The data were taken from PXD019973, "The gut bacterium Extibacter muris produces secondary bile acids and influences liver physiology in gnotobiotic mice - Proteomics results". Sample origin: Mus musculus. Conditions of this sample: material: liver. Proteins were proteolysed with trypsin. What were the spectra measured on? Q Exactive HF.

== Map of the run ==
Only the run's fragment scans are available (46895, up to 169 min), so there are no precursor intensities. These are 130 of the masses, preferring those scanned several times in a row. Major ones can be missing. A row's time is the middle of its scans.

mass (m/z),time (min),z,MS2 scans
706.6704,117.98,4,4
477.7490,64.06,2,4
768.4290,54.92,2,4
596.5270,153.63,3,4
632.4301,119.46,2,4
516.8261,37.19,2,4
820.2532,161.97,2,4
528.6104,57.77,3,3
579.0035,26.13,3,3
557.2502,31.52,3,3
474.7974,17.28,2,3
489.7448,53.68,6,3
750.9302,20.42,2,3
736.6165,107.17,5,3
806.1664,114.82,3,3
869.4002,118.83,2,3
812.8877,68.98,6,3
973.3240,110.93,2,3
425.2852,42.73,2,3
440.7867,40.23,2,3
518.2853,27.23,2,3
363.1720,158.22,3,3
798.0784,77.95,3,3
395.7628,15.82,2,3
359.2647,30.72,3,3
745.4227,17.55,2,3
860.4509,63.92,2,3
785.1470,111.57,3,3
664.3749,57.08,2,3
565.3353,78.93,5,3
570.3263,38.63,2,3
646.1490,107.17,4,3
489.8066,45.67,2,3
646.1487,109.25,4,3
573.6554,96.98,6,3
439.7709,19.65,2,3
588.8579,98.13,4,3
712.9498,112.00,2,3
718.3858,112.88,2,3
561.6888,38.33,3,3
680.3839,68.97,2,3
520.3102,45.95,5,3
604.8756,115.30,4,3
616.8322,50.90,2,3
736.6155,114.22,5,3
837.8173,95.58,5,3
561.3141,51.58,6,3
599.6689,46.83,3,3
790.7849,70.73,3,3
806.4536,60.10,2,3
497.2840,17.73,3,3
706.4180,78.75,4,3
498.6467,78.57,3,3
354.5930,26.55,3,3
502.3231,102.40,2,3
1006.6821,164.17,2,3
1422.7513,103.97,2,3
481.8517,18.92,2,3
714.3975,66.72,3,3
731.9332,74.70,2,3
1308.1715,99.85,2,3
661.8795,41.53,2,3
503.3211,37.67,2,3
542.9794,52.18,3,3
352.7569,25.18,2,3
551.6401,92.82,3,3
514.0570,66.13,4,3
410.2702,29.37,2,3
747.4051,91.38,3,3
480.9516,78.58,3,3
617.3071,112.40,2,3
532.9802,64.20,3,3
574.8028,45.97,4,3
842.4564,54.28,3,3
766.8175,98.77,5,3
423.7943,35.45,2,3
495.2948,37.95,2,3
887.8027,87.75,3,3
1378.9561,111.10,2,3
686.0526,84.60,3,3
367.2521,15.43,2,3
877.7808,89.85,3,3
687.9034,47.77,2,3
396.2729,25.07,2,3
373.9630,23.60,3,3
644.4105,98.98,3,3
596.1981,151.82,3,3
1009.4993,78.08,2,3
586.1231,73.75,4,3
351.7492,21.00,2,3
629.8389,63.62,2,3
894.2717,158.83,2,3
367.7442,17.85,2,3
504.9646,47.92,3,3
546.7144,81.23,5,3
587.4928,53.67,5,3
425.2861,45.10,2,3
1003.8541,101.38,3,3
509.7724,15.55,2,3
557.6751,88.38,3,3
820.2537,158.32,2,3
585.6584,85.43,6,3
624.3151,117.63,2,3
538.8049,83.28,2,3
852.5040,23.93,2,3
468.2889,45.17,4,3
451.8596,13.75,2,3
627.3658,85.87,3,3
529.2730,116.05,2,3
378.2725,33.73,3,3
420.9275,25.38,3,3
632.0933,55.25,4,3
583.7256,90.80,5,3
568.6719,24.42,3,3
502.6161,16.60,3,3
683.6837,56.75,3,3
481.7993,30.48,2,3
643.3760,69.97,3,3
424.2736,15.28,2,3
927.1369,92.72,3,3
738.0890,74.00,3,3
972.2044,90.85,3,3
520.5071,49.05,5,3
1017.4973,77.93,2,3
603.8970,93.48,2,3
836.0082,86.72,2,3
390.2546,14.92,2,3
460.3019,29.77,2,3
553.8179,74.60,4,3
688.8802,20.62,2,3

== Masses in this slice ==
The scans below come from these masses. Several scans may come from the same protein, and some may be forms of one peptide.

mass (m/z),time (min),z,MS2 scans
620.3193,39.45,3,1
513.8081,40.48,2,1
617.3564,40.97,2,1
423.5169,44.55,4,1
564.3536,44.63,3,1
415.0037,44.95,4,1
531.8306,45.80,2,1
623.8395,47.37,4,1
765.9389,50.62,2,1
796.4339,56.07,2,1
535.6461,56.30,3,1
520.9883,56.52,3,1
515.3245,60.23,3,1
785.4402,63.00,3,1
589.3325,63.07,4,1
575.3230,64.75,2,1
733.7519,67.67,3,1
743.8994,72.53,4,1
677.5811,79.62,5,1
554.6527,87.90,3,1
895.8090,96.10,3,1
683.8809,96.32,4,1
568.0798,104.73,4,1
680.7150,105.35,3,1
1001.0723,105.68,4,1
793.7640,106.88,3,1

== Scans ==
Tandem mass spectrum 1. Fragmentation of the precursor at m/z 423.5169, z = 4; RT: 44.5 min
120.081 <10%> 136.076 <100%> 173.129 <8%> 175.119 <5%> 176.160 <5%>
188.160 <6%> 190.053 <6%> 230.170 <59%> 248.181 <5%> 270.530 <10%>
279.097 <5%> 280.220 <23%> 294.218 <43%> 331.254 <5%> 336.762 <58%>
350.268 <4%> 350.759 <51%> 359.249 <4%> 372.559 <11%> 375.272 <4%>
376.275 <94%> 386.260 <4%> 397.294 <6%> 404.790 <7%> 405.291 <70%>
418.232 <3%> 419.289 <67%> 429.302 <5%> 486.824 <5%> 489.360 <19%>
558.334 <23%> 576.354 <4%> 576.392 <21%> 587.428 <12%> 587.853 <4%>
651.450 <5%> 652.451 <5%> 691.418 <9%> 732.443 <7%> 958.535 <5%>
Interpretation: (+229.16)-K(+229.16)IHYDSIK(+229.16)
P(correct): 99%
Source protein: Dimethylglycine dehydrogenase, mitochondrial (Dmgdh, Q9DBT9)
Ions assigned: 376.275: y1; 489.360: y2; 576.392: y3; 691.418: y4; 587.428: b1; 294.218: b1(2+); 350.759: b2(2+); 419.289: b3(2+); 558.334: b5(2+); 372.559: b5(3+); 359.249: y1-NH3; 279.097: YD internal; 136.076: immonium Y; 230.170: cleaved tag

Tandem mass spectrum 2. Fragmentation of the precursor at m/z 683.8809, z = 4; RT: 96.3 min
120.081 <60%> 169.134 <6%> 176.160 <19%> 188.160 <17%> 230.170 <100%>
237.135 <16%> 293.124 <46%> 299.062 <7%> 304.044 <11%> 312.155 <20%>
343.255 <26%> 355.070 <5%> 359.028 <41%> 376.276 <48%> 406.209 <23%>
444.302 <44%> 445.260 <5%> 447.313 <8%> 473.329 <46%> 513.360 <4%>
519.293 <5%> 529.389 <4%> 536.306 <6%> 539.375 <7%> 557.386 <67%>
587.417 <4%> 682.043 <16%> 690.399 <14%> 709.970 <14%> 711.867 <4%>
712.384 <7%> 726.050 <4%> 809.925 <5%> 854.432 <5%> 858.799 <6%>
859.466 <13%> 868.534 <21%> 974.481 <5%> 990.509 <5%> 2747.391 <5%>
Interpretation: (+229.16)-ITLPVDFVTADK(+229.16)FDENAK(+229.16) plus a sodium ion in place of a proton (+21.982 Da), site not determined
P(correct): 90%
Source protein: Phosphoglycerate kinase 1 (Pgk1, P09411)
Ions assigned: 376.276: y1; 447.313: y2; 690.399: y4; 974.481: y6; 809.925: y10(2+); 859.466: y11(2+); 990.509: y13(2+); 726.050: y15(3+); 343.255: b1; 444.302: b2; 557.386: b3; 868.534: b6; 539.375: b3-H2O; 529.389: a3; 312.155: PVD internal; 120.081: immonium F; 230.170: cleaved tag

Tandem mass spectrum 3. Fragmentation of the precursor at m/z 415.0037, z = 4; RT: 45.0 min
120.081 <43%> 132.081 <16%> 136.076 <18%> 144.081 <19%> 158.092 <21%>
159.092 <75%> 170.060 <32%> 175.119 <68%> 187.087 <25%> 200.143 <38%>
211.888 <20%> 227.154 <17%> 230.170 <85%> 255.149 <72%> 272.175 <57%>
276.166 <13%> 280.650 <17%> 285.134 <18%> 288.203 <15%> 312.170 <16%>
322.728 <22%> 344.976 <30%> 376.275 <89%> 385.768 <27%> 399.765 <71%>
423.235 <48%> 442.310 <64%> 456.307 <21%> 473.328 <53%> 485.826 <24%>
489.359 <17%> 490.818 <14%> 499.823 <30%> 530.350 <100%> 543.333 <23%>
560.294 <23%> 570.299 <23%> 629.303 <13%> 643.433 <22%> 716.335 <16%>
Interpretation: (+229.16)-K(+229.16)GPGISVHFTR
P(correct): 99%
Source protein: Cytochrome P450 7B1 (Cyp7b1, Q60991)
Ions assigned: 175.119: y1; 276.166: y2; 423.235: y3; 560.294: y4; 280.650: y4(2+); 322.728: b2(2+); 399.765: b4(2+); 456.307: b5(2+); 499.823: b6(2+); 158.092: y1-NH3; 490.818: b6-H2O(2+); 120.081: immonium F; 230.170: cleaved tag

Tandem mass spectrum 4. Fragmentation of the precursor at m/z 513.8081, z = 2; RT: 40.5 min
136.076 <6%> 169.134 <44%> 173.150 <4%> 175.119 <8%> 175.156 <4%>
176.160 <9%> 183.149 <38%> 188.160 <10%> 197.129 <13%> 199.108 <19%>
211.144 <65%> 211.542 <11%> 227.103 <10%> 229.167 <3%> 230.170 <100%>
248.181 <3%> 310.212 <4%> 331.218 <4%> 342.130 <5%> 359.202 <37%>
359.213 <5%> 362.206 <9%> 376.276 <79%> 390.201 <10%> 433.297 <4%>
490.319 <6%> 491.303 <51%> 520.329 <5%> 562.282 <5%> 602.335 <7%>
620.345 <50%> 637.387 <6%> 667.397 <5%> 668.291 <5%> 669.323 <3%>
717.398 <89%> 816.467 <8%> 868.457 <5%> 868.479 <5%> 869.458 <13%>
Interpretation: IPVPEDK(+229.16)
P(correct): 90%
Source protein: ATP synthase peripheral stalk subunit d, mitochondrial (Atp5pd, Q9DCX2)
Ions assigned: 376.276: y1; 491.303: y2; 620.345: y3; 717.398: y4; 359.202: y4(2+); 816.467: y5; 211.144: b2; 310.212: b3; 602.335: y3-H2O; 183.149: a2; 169.134: PV-CO internal; 197.129: PV internal; 199.108: PE-CO internal; 227.103: PE internal; 342.130: PED internal; 230.170: cleaved tag

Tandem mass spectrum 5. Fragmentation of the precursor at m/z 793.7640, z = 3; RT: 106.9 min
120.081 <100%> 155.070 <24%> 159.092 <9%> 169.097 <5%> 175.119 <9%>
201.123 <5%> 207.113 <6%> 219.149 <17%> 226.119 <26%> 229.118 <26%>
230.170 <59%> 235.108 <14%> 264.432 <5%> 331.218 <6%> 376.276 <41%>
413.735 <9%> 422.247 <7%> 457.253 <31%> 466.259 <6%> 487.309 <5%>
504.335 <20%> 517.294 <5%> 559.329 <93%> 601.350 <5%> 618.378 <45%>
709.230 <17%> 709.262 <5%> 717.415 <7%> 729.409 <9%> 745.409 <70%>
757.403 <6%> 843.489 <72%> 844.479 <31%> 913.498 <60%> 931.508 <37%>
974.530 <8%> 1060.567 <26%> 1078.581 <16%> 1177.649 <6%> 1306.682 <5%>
Interpretation: (+229.16)-TIDWVSFVEVMPQNQK(+229.16)
P(correct): 99%
Source protein: ATP synthase peripheral stalk subunit d, mitochondrial (Atp5pd, Q9DCX2)
Ions assigned: 376.276: y1; 504.335: y2; 618.378: y3; 843.489: y5; 422.247: y5(2+); 974.530: y6; 331.218: b1; 559.329: b3; 745.409: b4; 844.479: b5; 931.508: b6; 1078.581: b7; 1177.649: b8; 1306.682: b9; 487.309: y2-NH3; 601.350: y3-NH3; 729.409: y4-NH3; 413.735: y5-NH3(2+); 913.498: b6-H2O; 1060.567: b7-H2O; 717.415: a4; 201.123: ID-CO internal; 207.113: SF-CO internal; 226.119: PQ internal; 229.118: ID internal; 235.108: SF internal; 120.081: immonium F; 159.092: immonium W; 230.170: cleaved tag

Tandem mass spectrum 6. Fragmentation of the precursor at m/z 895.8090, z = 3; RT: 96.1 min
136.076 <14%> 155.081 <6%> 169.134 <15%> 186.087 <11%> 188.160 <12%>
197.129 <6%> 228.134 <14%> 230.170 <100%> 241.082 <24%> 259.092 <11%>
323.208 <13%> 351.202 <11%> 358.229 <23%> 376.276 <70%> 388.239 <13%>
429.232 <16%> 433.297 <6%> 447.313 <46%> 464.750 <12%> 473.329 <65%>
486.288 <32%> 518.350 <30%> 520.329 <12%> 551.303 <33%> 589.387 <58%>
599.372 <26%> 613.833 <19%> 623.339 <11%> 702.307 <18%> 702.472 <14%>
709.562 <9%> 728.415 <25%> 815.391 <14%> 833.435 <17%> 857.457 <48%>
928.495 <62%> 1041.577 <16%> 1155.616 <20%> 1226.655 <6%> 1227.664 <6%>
Interpretation: (+229.16)-QQLEEALNAAQEEEGNLAAAK(+229.16)
P(correct): 99%
Source protein: Cingulin (Cgn, P59242)
Ions assigned: 376.276: y1; 447.313: y2; 518.350: y3; 589.387: y4; 702.472: y5; 358.229: b1; 486.288: b2; 599.372: b3; 728.415: b4; 857.457: b5; 928.495: b6; 1041.577: b7; 1155.616: b8; 1226.655: b9; 186.087: NA internal; 228.134: LN internal; 241.082: EE-H2O internal; 259.092: EE internal; 230.170: cleaved tag; 1227.664: b9 13C

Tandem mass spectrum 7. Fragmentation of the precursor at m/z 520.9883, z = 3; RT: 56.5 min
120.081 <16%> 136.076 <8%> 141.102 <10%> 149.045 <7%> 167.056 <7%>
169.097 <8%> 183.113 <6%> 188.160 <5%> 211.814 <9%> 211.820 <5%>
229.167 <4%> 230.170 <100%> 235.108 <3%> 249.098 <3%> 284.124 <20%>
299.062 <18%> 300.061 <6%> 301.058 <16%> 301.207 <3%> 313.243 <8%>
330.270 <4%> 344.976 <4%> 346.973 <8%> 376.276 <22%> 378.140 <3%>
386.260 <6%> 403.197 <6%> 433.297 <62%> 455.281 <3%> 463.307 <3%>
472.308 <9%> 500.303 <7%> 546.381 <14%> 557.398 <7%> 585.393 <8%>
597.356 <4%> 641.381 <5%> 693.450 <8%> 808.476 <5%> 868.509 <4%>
Interpretation: LNK(+229.16)PADFIGK(+229.16)
P(correct): 99%
Source protein: Dimethylglycine dehydrogenase, mitochondrial (Dmgdh, Q9DBT9)
Ions assigned: 376.276: y1; 433.297: y2; 546.381: y3; 693.450: y4; 808.476: y5; 585.393: b3; 868.509: b6; 557.398: a3; 284.124: PAD internal; 641.381: K(+229.16)PAD internal; 120.081: immonium F; 230.170: cleaved tag

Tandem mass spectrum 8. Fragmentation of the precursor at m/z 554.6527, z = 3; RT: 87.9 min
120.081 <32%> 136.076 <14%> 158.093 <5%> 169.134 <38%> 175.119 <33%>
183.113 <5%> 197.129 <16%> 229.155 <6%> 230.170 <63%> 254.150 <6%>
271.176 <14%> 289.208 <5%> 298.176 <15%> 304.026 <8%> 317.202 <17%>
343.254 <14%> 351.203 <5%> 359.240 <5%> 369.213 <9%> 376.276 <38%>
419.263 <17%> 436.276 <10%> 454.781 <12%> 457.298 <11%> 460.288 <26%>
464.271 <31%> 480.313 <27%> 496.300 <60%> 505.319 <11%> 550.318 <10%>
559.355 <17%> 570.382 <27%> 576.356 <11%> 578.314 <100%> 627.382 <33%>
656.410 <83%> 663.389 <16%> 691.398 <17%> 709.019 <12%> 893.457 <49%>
Interpretation: (+229.16)-SFNISDIPVTAIR
P(correct): 99%
Source protein: Dimethylglycine dehydrogenase, mitochondrial (Dmgdh, Q9DBT9)
Ions assigned: 175.119: y1; 359.240: y3; 460.288: y4; 559.355: y5; 656.410: y6; 317.202: b1; 464.271: b2; 578.314: b3; 691.398: b4; 893.457: b6; 158.093: y1-NH3; 271.176: y2-NH3; 289.208: a1; 436.276: a2; 550.318: a3; 169.134: PV-CO internal; 197.129: PV internal; 298.176: PVT internal; 369.213: PVTA internal; 120.081: immonium F; 230.170: cleaved tag

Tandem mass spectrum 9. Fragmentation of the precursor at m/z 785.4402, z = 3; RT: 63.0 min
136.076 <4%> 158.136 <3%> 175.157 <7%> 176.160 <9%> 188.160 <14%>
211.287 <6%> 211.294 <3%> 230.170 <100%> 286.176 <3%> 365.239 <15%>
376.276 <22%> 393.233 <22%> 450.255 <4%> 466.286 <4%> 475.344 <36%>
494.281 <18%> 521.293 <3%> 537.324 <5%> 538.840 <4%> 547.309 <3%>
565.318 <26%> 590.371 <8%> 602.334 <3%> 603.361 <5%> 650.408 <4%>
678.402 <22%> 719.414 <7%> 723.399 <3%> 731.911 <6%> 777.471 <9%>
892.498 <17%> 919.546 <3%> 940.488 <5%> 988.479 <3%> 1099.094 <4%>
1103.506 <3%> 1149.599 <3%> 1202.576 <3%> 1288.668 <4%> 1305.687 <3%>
Interpretation: (+229.16)-YTALVDQEEK(+229.16)EDVK(+229.16)
P(correct): 99%
Source protein: ATP synthase peripheral stalk subunit d, mitochondrial (Atp5pd, Q9DCX2)
Ions assigned: 376.276: y1; 475.344: y2; 590.371: y3; 719.414: y4; 538.840: y5(2+); 603.361: y6(2+); 731.911: y8(2+); 393.233: b1; 494.281: b2; 565.318: b3; 678.402: b4; 777.471: b5; 892.498: b6; 1149.599: b8; 940.488: b12(2+); 723.399: y8-NH3(2+); 547.309: b3-H2O; 365.239: a1; 466.286: a2; 537.324: a3; 650.408: a4; 286.176: TAL internal; 602.334: K(+229.16)ED internal; 136.076: immonium Y; 230.170: cleaved tag

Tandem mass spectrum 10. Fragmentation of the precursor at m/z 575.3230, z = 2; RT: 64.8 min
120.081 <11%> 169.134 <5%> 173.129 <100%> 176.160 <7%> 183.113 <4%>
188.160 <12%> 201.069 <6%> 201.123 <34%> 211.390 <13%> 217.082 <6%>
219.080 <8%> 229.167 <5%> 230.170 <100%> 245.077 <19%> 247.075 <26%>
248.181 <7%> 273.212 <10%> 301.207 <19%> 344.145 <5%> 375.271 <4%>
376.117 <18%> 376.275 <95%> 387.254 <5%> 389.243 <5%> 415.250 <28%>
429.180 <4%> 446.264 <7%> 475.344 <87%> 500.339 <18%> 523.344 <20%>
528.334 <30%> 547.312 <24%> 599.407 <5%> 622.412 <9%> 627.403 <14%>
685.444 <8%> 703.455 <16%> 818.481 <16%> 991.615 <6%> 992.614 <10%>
Interpretation: SLMDEVVK(+229.16)
P(correct): 99%
Source protein: Phosphoglycerate kinase 1 (Pgk1, P09411)
Ions assigned: 376.275: y1; 475.344: y2; 703.455: y4; 818.481: y5; 201.123: b2; 685.444: y4-H2O; 183.113: b2-H2O; 429.180: b4-H2O; 173.129: a2; 217.082: DE-CO internal; 219.080: MD-CO internal; 245.077: DE internal; 247.075: MD internal; 344.145: DEV internal; 376.117: MDE internal; 230.170: cleaved tag

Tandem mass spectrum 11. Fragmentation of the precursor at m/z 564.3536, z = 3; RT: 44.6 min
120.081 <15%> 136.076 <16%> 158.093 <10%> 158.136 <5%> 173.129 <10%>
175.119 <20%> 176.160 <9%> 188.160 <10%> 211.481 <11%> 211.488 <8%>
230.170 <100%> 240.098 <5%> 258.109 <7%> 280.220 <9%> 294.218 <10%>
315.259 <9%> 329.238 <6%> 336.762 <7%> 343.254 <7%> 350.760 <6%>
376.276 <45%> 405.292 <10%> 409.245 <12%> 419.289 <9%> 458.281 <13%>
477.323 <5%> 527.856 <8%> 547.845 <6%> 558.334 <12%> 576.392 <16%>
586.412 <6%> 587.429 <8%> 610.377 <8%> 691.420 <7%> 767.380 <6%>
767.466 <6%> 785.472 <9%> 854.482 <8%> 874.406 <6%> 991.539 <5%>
Same neutral mass as scan 1, in a different charge state and at about the same time. Shared peaks include scan 1's b1, b1(2+), b2(2+), b3(2+), b5(2+), y1, y3 and y4.
Interpretation: (+229.16)-K(+229.16)IHYDSIK(+229.16)
P(correct): 99%
Source protein: Dimethylglycine dehydrogenase, mitochondrial (Dmgdh, Q9DBT9)
Ions assigned: 376.276: y1; 576.392: y3; 691.420: y4; 854.482: y5; 991.539: y6; 587.429: b1; 294.218: b1(2+); 350.760: b2(2+); 419.289: b3(2+); 558.334: b5(2+); 136.076: immonium Y; 230.170: cleaved tag

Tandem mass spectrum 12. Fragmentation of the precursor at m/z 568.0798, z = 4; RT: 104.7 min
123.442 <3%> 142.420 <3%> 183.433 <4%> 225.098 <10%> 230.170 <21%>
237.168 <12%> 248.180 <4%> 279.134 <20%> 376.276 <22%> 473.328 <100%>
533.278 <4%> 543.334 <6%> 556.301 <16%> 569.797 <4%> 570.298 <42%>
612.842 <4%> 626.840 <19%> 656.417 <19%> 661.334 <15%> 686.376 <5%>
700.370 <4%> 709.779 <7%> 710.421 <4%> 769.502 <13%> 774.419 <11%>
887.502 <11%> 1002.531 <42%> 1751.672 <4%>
Interpretation: (+229.16)-DSTQLLDHLFANVIPK(+229.16)
P(correct): 99%
Source protein: Dimethylglycine dehydrogenase, mitochondrial (Dmgdh, Q9DBT9)
Ions assigned: 376.276: y1; 473.328: y2; 237.168: y2(2+); 533.278: b3; 661.334: b4; 774.419: b5; 887.502: b6; 1002.531: b7; 570.298: b8(2+); 626.840: b9(2+); 700.370: b10(2+); 230.170: cleaved tag

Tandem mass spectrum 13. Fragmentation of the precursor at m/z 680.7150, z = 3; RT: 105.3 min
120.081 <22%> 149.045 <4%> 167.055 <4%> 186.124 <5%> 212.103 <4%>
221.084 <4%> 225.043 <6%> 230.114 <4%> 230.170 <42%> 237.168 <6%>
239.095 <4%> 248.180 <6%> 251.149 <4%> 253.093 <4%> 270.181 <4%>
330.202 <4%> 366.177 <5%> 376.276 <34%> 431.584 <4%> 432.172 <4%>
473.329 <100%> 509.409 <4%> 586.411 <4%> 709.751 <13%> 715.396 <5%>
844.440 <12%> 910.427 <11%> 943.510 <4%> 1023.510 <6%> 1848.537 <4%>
Against scan 12, this peptide measures about 229.17 Da lighter. The peaks in common include scan 12's y1, y2 and y2(2+). Shifted by that mass: scan 12's b4 to 432.172.
Interpretation: DSTQLLDHLFANVIPK(+229.16)
P(correct): 90%
Source protein: Dimethylglycine dehydrogenase, mitochondrial (Dmgdh, Q9DBT9)
Ions assigned: 376.276: y1; 473.329: y2; 237.168: y2(2+); 586.411: y3; 432.172: b4; 910.427: b8; 1023.510: b9; 212.103: TQ-H2O internal; 230.114: TQ internal; 251.149: HL internal; 253.093: DH internal; 366.177: LDH internal; 120.081: immonium F; 230.170: cleaved tag

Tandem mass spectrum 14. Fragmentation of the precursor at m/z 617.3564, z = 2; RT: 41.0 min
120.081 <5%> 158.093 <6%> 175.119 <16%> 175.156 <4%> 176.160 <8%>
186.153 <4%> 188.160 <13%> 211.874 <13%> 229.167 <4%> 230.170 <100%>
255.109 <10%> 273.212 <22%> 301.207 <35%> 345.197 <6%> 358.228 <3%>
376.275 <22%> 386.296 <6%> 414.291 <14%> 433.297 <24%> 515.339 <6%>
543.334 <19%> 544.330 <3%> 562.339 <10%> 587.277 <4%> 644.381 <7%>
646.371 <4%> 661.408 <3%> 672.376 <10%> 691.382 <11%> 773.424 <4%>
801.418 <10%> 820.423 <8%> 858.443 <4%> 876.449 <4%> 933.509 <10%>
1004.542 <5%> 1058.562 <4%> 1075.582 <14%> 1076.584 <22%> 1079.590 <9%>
Interpretation: (+229.16)-ALEEEGK(+229.16)
P(correct): 99%
Source protein: Cingulin (Cgn, P59242)
Ions assigned: 376.275: y1; 433.297: y2; 562.339: y3; 691.382: y4; 820.423: y5; 933.509: y6; 301.207: b1; 414.291: b2; 543.334: b3; 672.376: b4; 801.418: b5; 858.443: b6; 544.330: y3-H2O; 273.212: a1; 386.296: a2; 515.339: a3; 644.381: a4; 773.424: a5; 230.170: cleaved tag

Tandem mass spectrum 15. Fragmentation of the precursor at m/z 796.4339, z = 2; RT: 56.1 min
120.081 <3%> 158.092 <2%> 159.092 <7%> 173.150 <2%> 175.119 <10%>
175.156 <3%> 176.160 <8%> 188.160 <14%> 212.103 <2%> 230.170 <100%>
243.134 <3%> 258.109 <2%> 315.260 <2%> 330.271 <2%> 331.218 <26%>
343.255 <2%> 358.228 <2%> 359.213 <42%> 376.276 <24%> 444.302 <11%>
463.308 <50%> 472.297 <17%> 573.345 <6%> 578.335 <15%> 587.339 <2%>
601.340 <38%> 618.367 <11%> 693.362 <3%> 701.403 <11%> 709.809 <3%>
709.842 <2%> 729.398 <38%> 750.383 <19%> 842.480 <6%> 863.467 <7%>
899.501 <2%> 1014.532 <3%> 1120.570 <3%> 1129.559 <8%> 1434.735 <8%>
Interpretation: (+229.16)-ELEQIGDDSK(+229.16)
P(correct): 99%
Source protein: Cingulin (Cgn, P59242)
Ions assigned: 376.276: y1; 463.308: y2; 578.335: y3; 693.362: y4; 750.383: y5; 863.467: y6; 1120.570: y8; 359.213: b1; 472.297: b2; 601.340: b3; 729.398: b4; 842.480: b5; 899.501: b6; 1014.532: b7; 1129.559: b8; 331.218: a1; 444.302: a2; 573.345: a3; 701.403: a4; 243.134: LE internal; 258.109: EQ internal; 230.170: cleaved tag

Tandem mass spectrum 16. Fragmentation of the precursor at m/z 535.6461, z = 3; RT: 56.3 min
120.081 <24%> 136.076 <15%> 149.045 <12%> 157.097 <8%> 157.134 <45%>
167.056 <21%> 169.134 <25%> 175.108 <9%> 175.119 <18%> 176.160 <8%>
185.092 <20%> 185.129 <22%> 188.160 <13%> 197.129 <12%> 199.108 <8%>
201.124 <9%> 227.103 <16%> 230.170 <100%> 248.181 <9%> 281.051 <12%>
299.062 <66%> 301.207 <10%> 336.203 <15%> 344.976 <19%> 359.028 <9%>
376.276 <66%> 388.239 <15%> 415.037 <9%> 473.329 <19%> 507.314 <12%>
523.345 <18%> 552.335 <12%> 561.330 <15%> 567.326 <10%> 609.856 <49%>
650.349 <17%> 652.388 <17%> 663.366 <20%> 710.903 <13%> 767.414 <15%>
Interpretation: LATTPVRVDEFK(+229.16)
P(correct): 99%
Source protein: Dimethylglycine dehydrogenase, mitochondrial (Dmgdh, Q9DBT9)
Ions assigned: 376.276: y1; 523.345: y2; 652.388: y3; 767.414: y4; 561.330: y7(2+); 609.856: y8(2+); 710.903: y10(2+); 185.129: b2; 157.134: a2; 567.326: PVRVD internal; 120.081: immonium F; 230.170: cleaved tag

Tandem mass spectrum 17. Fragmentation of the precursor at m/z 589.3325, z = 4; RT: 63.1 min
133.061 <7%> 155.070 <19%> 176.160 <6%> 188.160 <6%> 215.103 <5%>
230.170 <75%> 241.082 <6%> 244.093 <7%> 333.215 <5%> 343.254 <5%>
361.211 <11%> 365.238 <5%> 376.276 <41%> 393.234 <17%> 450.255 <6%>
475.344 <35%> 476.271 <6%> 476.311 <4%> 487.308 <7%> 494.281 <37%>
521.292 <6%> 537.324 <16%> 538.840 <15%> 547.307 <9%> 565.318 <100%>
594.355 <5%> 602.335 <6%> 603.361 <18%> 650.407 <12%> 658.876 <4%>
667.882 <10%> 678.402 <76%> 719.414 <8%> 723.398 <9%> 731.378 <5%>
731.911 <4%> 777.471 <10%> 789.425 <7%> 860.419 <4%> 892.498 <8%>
The same neutral mass as scan 9, in a different charge state and at about the same time. Shared peaks include that scan's b5, b6, y1, y2, y4, y5(2+), y6(2+) and y8(2+).
Interpretation: (+229.16)-YTALVDQEEK(+229.16)EDVK(+229.16)
P(correct): 99%
Source protein: ATP synthase peripheral stalk subunit d, mitochondrial (Atp5pd, Q9DCX2)
Ions assigned: 376.276: y1; 475.344: y2; 719.414: y4; 538.840: y5(2+); 603.361: y6(2+); 667.882: y7(2+); 731.911: y8(2+); 789.425: y9(2+); 393.234: b1; 494.281: b2; 565.318: b3; 678.402: b4; 777.471: b5; 892.498: b6; 594.355: y6-H2O(2+); 658.876: y7-H2O(2+); 723.398: y8-NH3(2+); 476.271: b2-H2O; 547.307: b3-H2O; 365.238: a1; 537.324: a3; 650.407: a4; 215.103: VD internal; 244.093: DQ internal; 487.308: EK(+229.16) internal; 602.335: K(+229.16)ED internal; 731.378: EK(+229.16)ED internal; 230.170: cleaved tag

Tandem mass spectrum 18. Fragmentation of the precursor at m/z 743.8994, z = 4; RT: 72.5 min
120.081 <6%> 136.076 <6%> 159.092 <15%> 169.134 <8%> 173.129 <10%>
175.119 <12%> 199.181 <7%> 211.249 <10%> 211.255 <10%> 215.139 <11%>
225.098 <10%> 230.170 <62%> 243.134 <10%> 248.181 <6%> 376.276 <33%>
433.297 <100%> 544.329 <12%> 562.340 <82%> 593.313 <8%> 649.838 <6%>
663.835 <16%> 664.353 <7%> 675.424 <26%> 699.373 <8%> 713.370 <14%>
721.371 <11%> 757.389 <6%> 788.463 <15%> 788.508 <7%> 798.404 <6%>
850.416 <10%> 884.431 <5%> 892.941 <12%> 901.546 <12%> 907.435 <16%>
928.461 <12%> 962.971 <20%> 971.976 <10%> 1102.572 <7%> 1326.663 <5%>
Interpretation: WNTEDK(+229.16)VSHVSTGGGASLELLEGK(+229.16)
P(correct): 90%
Source protein: Phosphoglycerate kinase 1 (Pgk1, P09411)
Ions assigned: 376.276: y1; 433.297: y2; 562.340: y3; 675.424: y4; 788.508: y5; 1102.572: b7; 1326.663: b9; 663.835: b9(2+); 713.370: b10(2+); 892.941: b15(2+); 928.461: b16(2+); 971.976: b17(2+); 544.329: y3-H2O; 798.404: b12-H2O(2+); 884.431: b15-NH3(2+); 962.971: b17-H2O(2+); 215.139: LE-CO internal; 225.098: SH internal; 243.134: LE internal; 159.092: immonium W; 230.170: cleaved tag

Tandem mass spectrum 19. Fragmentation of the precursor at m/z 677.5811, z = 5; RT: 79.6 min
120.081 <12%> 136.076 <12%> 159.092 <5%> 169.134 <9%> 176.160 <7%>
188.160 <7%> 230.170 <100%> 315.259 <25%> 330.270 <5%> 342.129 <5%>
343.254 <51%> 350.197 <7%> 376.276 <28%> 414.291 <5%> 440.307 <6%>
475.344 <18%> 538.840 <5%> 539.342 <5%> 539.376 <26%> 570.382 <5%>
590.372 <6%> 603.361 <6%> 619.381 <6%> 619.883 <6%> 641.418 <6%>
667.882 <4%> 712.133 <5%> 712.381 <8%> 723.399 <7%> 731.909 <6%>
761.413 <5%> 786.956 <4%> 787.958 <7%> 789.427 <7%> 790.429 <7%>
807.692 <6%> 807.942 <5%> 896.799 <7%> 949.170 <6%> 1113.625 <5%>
Against scan 17, the neutral mass is about 1029.57 Da heavier. The peaks in common include scan 17's y1, y2, y5(2+), y6(2+), y7(2+) and y8(2+).
Interpretation: (+229.16)-IPVPEDK(+229.16)YTALVDQEEK(+229.16)EDVK(+229.16) plus a sodium ion in place of a proton (+21.982 Da), site not determined
P(correct): 90%
Source protein: ATP synthase peripheral stalk subunit d, mitochondrial (Atp5pd, Q9DCX2)
Ions assigned: 376.276: y1; 475.344: y2; 590.372: y3; 538.840: y5(2+); 603.361: y6(2+); 667.882: y7(2+); 731.909: y8(2+); 949.170: y18(3+); 343.254: b1; 440.307: b2; 539.376: b3; 619.381: b7(2+); 786.956: b10(2+); 723.399: y8-NH3(2+); 315.259: a1; 342.129: PED internal; 136.076: immonium Y; 230.170: cleaved tag; 539.342: y5(2+) 13C; 619.883: b7(2+) 13C

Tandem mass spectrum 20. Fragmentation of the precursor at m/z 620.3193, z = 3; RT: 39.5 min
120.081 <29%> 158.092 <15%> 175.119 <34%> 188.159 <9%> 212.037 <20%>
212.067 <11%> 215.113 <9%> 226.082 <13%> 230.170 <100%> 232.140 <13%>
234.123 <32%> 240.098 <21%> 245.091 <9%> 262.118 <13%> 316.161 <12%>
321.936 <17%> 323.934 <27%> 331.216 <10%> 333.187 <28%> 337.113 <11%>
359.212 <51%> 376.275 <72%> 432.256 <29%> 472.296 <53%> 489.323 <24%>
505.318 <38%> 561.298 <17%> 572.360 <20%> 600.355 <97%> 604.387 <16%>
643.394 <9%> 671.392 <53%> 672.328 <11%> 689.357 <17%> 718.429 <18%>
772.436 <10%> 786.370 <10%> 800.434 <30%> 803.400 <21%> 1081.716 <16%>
Interpretation: (+229.16)-ELQAEQQNQEVTGR
P(correct): 99%
Source protein: Cingulin (Cgn, P59242)
Ions assigned: 175.119: y1; 232.140: y2; 333.187: y3; 432.256: y4; 561.298: y5; 689.357: y6; 803.400: y7; 359.212: b1; 472.296: b2; 600.355: b3; 671.392: b4; 800.434: b5; 158.092: y1-NH3; 215.113: y2-NH3; 316.161: y3-NH3; 672.328: y6-NH3; 786.370: y7-NH3; 331.216: a1; 572.360: a3; 643.394: a4; 772.436: a5; 230.170: cleaved tag

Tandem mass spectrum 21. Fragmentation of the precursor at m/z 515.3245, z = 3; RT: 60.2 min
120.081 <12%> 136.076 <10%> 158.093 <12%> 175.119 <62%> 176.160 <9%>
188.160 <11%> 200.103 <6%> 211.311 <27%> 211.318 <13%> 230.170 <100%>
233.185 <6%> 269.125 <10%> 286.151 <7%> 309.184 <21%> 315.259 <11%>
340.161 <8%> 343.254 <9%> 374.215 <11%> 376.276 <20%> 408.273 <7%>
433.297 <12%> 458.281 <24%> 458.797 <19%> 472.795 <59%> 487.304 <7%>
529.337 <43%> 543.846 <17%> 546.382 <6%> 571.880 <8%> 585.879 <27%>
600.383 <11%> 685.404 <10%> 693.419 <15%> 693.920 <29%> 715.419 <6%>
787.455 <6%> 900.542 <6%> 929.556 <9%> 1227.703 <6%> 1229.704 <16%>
Interpretation: (+229.16)-LDK(+229.16)ELLAQR
P(correct): 99%
Source protein: Cingulin (Cgn, P59242)
Ions assigned: 175.119: y1; 374.215: y3; 600.383: y5; 543.846: y7(2+); 343.254: b1; 458.281: b2; 408.273: b3(2+); 472.795: b4(2+); 529.337: b5(2+); 585.879: b6(2+); 158.093: y1-NH3; 286.151: y2-NH3; 315.259: a1; 200.103: AQ internal; 487.304: K(+229.16)E internal; 715.419: DK(+229.16)EL internal; 230.170: cleaved tag

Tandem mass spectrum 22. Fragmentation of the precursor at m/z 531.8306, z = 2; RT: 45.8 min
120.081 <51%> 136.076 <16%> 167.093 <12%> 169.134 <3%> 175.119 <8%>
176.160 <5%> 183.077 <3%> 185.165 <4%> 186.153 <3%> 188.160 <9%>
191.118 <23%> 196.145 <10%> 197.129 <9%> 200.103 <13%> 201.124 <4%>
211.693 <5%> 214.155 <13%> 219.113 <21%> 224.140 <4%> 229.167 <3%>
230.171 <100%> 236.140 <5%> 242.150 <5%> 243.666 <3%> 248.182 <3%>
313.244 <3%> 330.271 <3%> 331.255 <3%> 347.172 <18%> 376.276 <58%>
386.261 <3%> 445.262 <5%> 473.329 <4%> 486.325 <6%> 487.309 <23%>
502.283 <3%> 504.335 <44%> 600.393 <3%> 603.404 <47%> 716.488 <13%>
Interpretation: FAQIVQK(+229.16)
P(correct): 99%
Source protein: Mitochondrial import inner membrane translocase subunit Tim8 B (Timm8b, P62077)
Ions assigned: 376.276: y1; 504.335: y2; 603.404: y3; 716.488: y4; 219.113: b2; 347.172: b3; 486.325: y2-H2O; 487.309: y2-NH3; 191.118: a2; 200.103: AQ internal; 214.155: QI-CO internal; 242.150: QI internal; 120.081: immonium F; 230.171: cleaved tag

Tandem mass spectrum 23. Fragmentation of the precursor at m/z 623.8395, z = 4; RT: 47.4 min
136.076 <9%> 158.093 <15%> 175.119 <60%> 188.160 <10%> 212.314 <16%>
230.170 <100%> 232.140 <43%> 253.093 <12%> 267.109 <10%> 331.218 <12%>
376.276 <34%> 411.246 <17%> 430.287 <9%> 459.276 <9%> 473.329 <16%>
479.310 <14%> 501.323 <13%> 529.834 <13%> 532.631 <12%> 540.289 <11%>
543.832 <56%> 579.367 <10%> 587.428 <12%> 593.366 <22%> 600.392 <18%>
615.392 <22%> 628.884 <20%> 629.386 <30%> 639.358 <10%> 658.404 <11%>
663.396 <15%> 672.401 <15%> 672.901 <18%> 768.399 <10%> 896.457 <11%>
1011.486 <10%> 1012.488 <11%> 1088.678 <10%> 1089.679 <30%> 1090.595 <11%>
Interpretation: (+229.16)-GALK(+229.16)EEVASHDQEVEHVR via the M+1 peak
P(correct): 99%
Source protein: Cingulin (Cgn, P59242)
Ions assigned: 175.119: y1; 411.246: y3; 540.289: y4; 639.358: y5; 768.399: y6; 896.457: y7; 1011.486: y8; 479.310: b5(2+); 543.832: b6(2+); 593.366: b7(2+); 628.884: b8(2+); 672.401: b9(2+); 532.631: b11(3+); 158.093: y1-NH3; 663.396: b9-H2O(2+); 600.392: LK(+229.16)E internal; 230.170: cleaved tag; 629.386: b8(2+) 13C; 672.901: b9(2+) 13C; 1012.488: y8 13C

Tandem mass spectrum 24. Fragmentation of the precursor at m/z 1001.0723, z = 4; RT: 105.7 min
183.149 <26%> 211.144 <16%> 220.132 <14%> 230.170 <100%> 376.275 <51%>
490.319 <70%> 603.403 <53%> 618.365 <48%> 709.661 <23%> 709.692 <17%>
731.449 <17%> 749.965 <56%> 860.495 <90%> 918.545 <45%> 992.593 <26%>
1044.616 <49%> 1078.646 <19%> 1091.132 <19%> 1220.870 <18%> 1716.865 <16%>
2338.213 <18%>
Interpretation: (+229.16)-STSLLELAPK(+229.16)PTSSINTIDTAPLSSVDSLINK(+229.16) via the M+1 peak
P(correct): 85%
Source protein: Cingulin (Cgn, P59242)
Ions assigned: 376.275: y1; 490.319: y2; 603.403: y3; 918.545: y6; 618.365: b4; 731.449: b5; 860.495: b6; 1044.616: b8; 749.965: b10(2+); 992.593: b15(2+); 1091.132: b17-H2O(2+); 183.149: PL-CO internal; 211.144: PL internal; 230.170: cleaved tag

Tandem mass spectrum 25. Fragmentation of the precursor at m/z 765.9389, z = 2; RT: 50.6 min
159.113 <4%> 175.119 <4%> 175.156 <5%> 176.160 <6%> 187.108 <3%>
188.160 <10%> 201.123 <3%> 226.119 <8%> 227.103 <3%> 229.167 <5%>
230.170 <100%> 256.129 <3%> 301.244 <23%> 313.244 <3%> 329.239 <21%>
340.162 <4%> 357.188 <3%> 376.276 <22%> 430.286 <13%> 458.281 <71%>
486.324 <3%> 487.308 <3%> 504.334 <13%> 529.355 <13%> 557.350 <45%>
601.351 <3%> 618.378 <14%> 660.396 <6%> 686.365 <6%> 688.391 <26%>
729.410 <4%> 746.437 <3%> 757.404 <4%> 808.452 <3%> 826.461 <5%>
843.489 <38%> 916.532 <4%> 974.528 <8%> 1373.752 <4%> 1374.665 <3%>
Relative to scan 5, the neutral mass is about 848.41 Da lighter. The peaks in common include that scan's y1, y2, y3, y5 and y6. Shifted by that mass: scan 5's b8 to 329.239 (b1 here), b9 to 458.281 (b2 here).
Interpretation: (+229.16)-VEVMPQNQK(+229.16)
P(correct): 99%
Source protein: ATP synthase peripheral stalk subunit d, mitochondrial (Atp5pd, Q9DCX2)
Ions assigned: 376.276: y1; 504.334: y2; 618.378: y3; 746.437: y4; 843.489: y5; 974.528: y6; 329.239: b1; 458.281: b2; 557.350: b3; 688.391: b4; 486.324: y2-H2O; 487.308: y2-NH3; 601.351: y3-NH3; 729.410: y4-NH3; 826.461: y5-NH3; 301.244: a1; 430.286: a2; 529.355: a3; 660.396: a4; 226.119: PQ internal; 340.162: PQN internal; 230.170: cleaved tag

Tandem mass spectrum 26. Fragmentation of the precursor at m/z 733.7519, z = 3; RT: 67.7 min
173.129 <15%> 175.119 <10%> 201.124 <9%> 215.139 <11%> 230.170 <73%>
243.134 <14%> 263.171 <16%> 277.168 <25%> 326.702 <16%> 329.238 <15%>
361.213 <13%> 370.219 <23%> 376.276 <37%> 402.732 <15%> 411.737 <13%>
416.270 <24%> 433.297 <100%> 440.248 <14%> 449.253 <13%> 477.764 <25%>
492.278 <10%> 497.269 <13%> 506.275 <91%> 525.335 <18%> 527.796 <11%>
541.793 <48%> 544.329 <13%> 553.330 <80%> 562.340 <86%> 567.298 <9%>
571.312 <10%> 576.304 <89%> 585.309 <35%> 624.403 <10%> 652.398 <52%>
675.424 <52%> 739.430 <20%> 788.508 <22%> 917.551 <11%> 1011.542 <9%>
Against scan 18, this peptide measures about 773.33 Da lighter. Shared peaks include scan 18's y1, y2, y3, y4 and y5. Shifted by that mass, divided by the ion's charge: scan 18's b7 to 329.238 (b1 here), b9 to 553.330 (b3 here), b9(2+) to 277.168 (b3(2+) here), b10(2+) to 326.702 (b4(2+) here), b15(2+) to 506.275 (b9(2+) here).
Interpretation: (+229.16)-VSHVSTGGGASLELLEGK(+229.16)
P(correct): 99%
Source protein: Phosphoglycerate kinase 1 (Pgk1, P09411) (or a close relative)
Ions assigned: 376.276: y1; 433.297: y2; 562.340: y3; 675.424: y4; 788.508: y5; 917.551: y6; 329.238: b1; 416.270: b2; 553.330: b3; 277.168: b3(2+); 652.398: b4; 326.702: b4(2+); 739.430: b5; 370.219: b5(2+); 449.253: b7(2+); 477.764: b8(2+); 1011.542: b9; 506.275: b9(2+); 541.793: b10(2+); 585.309: b11(2+); 544.329: y3-H2O; 361.213: b5-H2O(2+); 411.737: b6-H2O(2+); 440.248: b7-H2O(2+); 497.269: b9-H2O(2+); 576.304: b11-H2O(2+); 525.335: a3; 624.403: a4; 173.129: SL-CO internal; 201.124: SL internal; 215.139: LE-CO internal; 243.134: LE internal; 230.170: cleaved tag

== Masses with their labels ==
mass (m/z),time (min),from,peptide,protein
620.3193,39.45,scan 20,(+229.16)-ELQAEQQNQEVTGR,Cgn
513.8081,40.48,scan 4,IPVPEDK(+229.16),Atp5pd
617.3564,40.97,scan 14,(+229.16)-ALEEEGK(+229.16),Cgn
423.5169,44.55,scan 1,(+229.16)-K(+229.16)IHYDSIK(+229.16),Dmgdh
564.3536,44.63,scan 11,(+229.16)-K(+229.16)IHYDSIK(+229.16),Dmgdh
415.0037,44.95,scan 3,(+229.16)-K(+229.16)GPGISVHFTR,Cyp7b1
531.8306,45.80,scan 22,FAQIVQK(+229.16),Timm8b
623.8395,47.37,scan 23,(+229.16)-GALK(+229.16)EEVASHDQEVEHVR via the M+1 peak,Cgn
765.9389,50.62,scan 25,(+229.16)-VEVMPQNQK(+229.16),Atp5pd
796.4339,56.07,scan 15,(+229.16)-ELEQIGDDSK(+229.16),Cgn
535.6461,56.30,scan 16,LATTPVRVDEFK(+229.16),Dmgdh
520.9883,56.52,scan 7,LNK(+229.16)PADFIGK(+229.16),Dmgdh
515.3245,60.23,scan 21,(+229.16)-LDK(+229.16)ELLAQR,Cgn
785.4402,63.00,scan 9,(+229.16)-YTALVDQEEK(+229.16)EDVK(+229.16),Atp5pd
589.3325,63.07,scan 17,(+229.16)-YTALVDQEEK(+229.16)EDVK(+229.16),Atp5pd
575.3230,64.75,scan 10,SLMDEVVK(+229.16),Pgk1
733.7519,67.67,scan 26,(+229.16)-VSHVSTGGGASLELLEGK(+229.16),Pgk1 (or a close relative)
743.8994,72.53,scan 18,WNTEDK(+229.16)VSHVSTGGGASLELLEGK(+229.16),Pgk1
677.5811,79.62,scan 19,(+229.16)-IPVPEDK(+229.16)YTALVDQEEK(+229.16)EDVK(+229.16) with a sodium ion in place of a proton (+21.982 Da) (unlocalised),Atp5pd
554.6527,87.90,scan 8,(+229.16)-SFNISDIPVTAIR,Dmgdh
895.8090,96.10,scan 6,(+229.16)-QQLEEALNAAQEEEGNLAAAK(+229.16),Cgn
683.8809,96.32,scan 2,(+229.16)-ITLPVDFVTADK(+229.16)FDENAK(+229.16) with a sodium ion in place of a proton (+21.982 Da); the site is not settled,Pgk1
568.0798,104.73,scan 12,(+229.16)-DSTQLLDHLFANVIPK(+229.16),Dmgdh
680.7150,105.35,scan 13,DSTQLLDHLFANVIPK(+229.16),Dmgdh
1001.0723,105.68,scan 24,(+229.16)-STSLLELAPK(+229.16)PTSSINTIDTAPLSSVDSLINK(+229.16) via the M+1 peak,Cgn
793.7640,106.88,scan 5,(+229.16)-TIDWVSFVEVMPQNQK(+229.16),Atp5pd

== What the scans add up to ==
- Scans 1, 7, 8, 11, 12, 13 and 16: 5 peptides of Dimethylglycine dehydrogenase, mitochondrial (Dmgdh, Q9DBT9). These scans cover residues 100-107, 130-141, 539-554, 654-666 and 741-750 of its 869 residues.
- Scans 2, 10, 18 and 26: 4 peptides of Phosphoglycerate kinase 1 (Pgk1, P09411). These scans cover residues 280-297, 354-361 and 383-406 of its 417 residues. 1 of the peptides could also come from a close relative.
- Scans 4, 5, 9, 17, 19 and 25: 5 peptides of ATP synthase peripheral stalk subunit d, mitochondrial (Atp5pd, Q9DCX2). These scans cover residues 10-25 and 79-99 of its 161 residues.
- Scans 6, 14, 15, 20, 21, 23 and 24: 7 peptides of Cingulin (Cgn, P59242). These scans cover residues 147-178, 490-507, 631-644, 763-783, 810-816, 845-854 and 922-930 of its 1191 residues.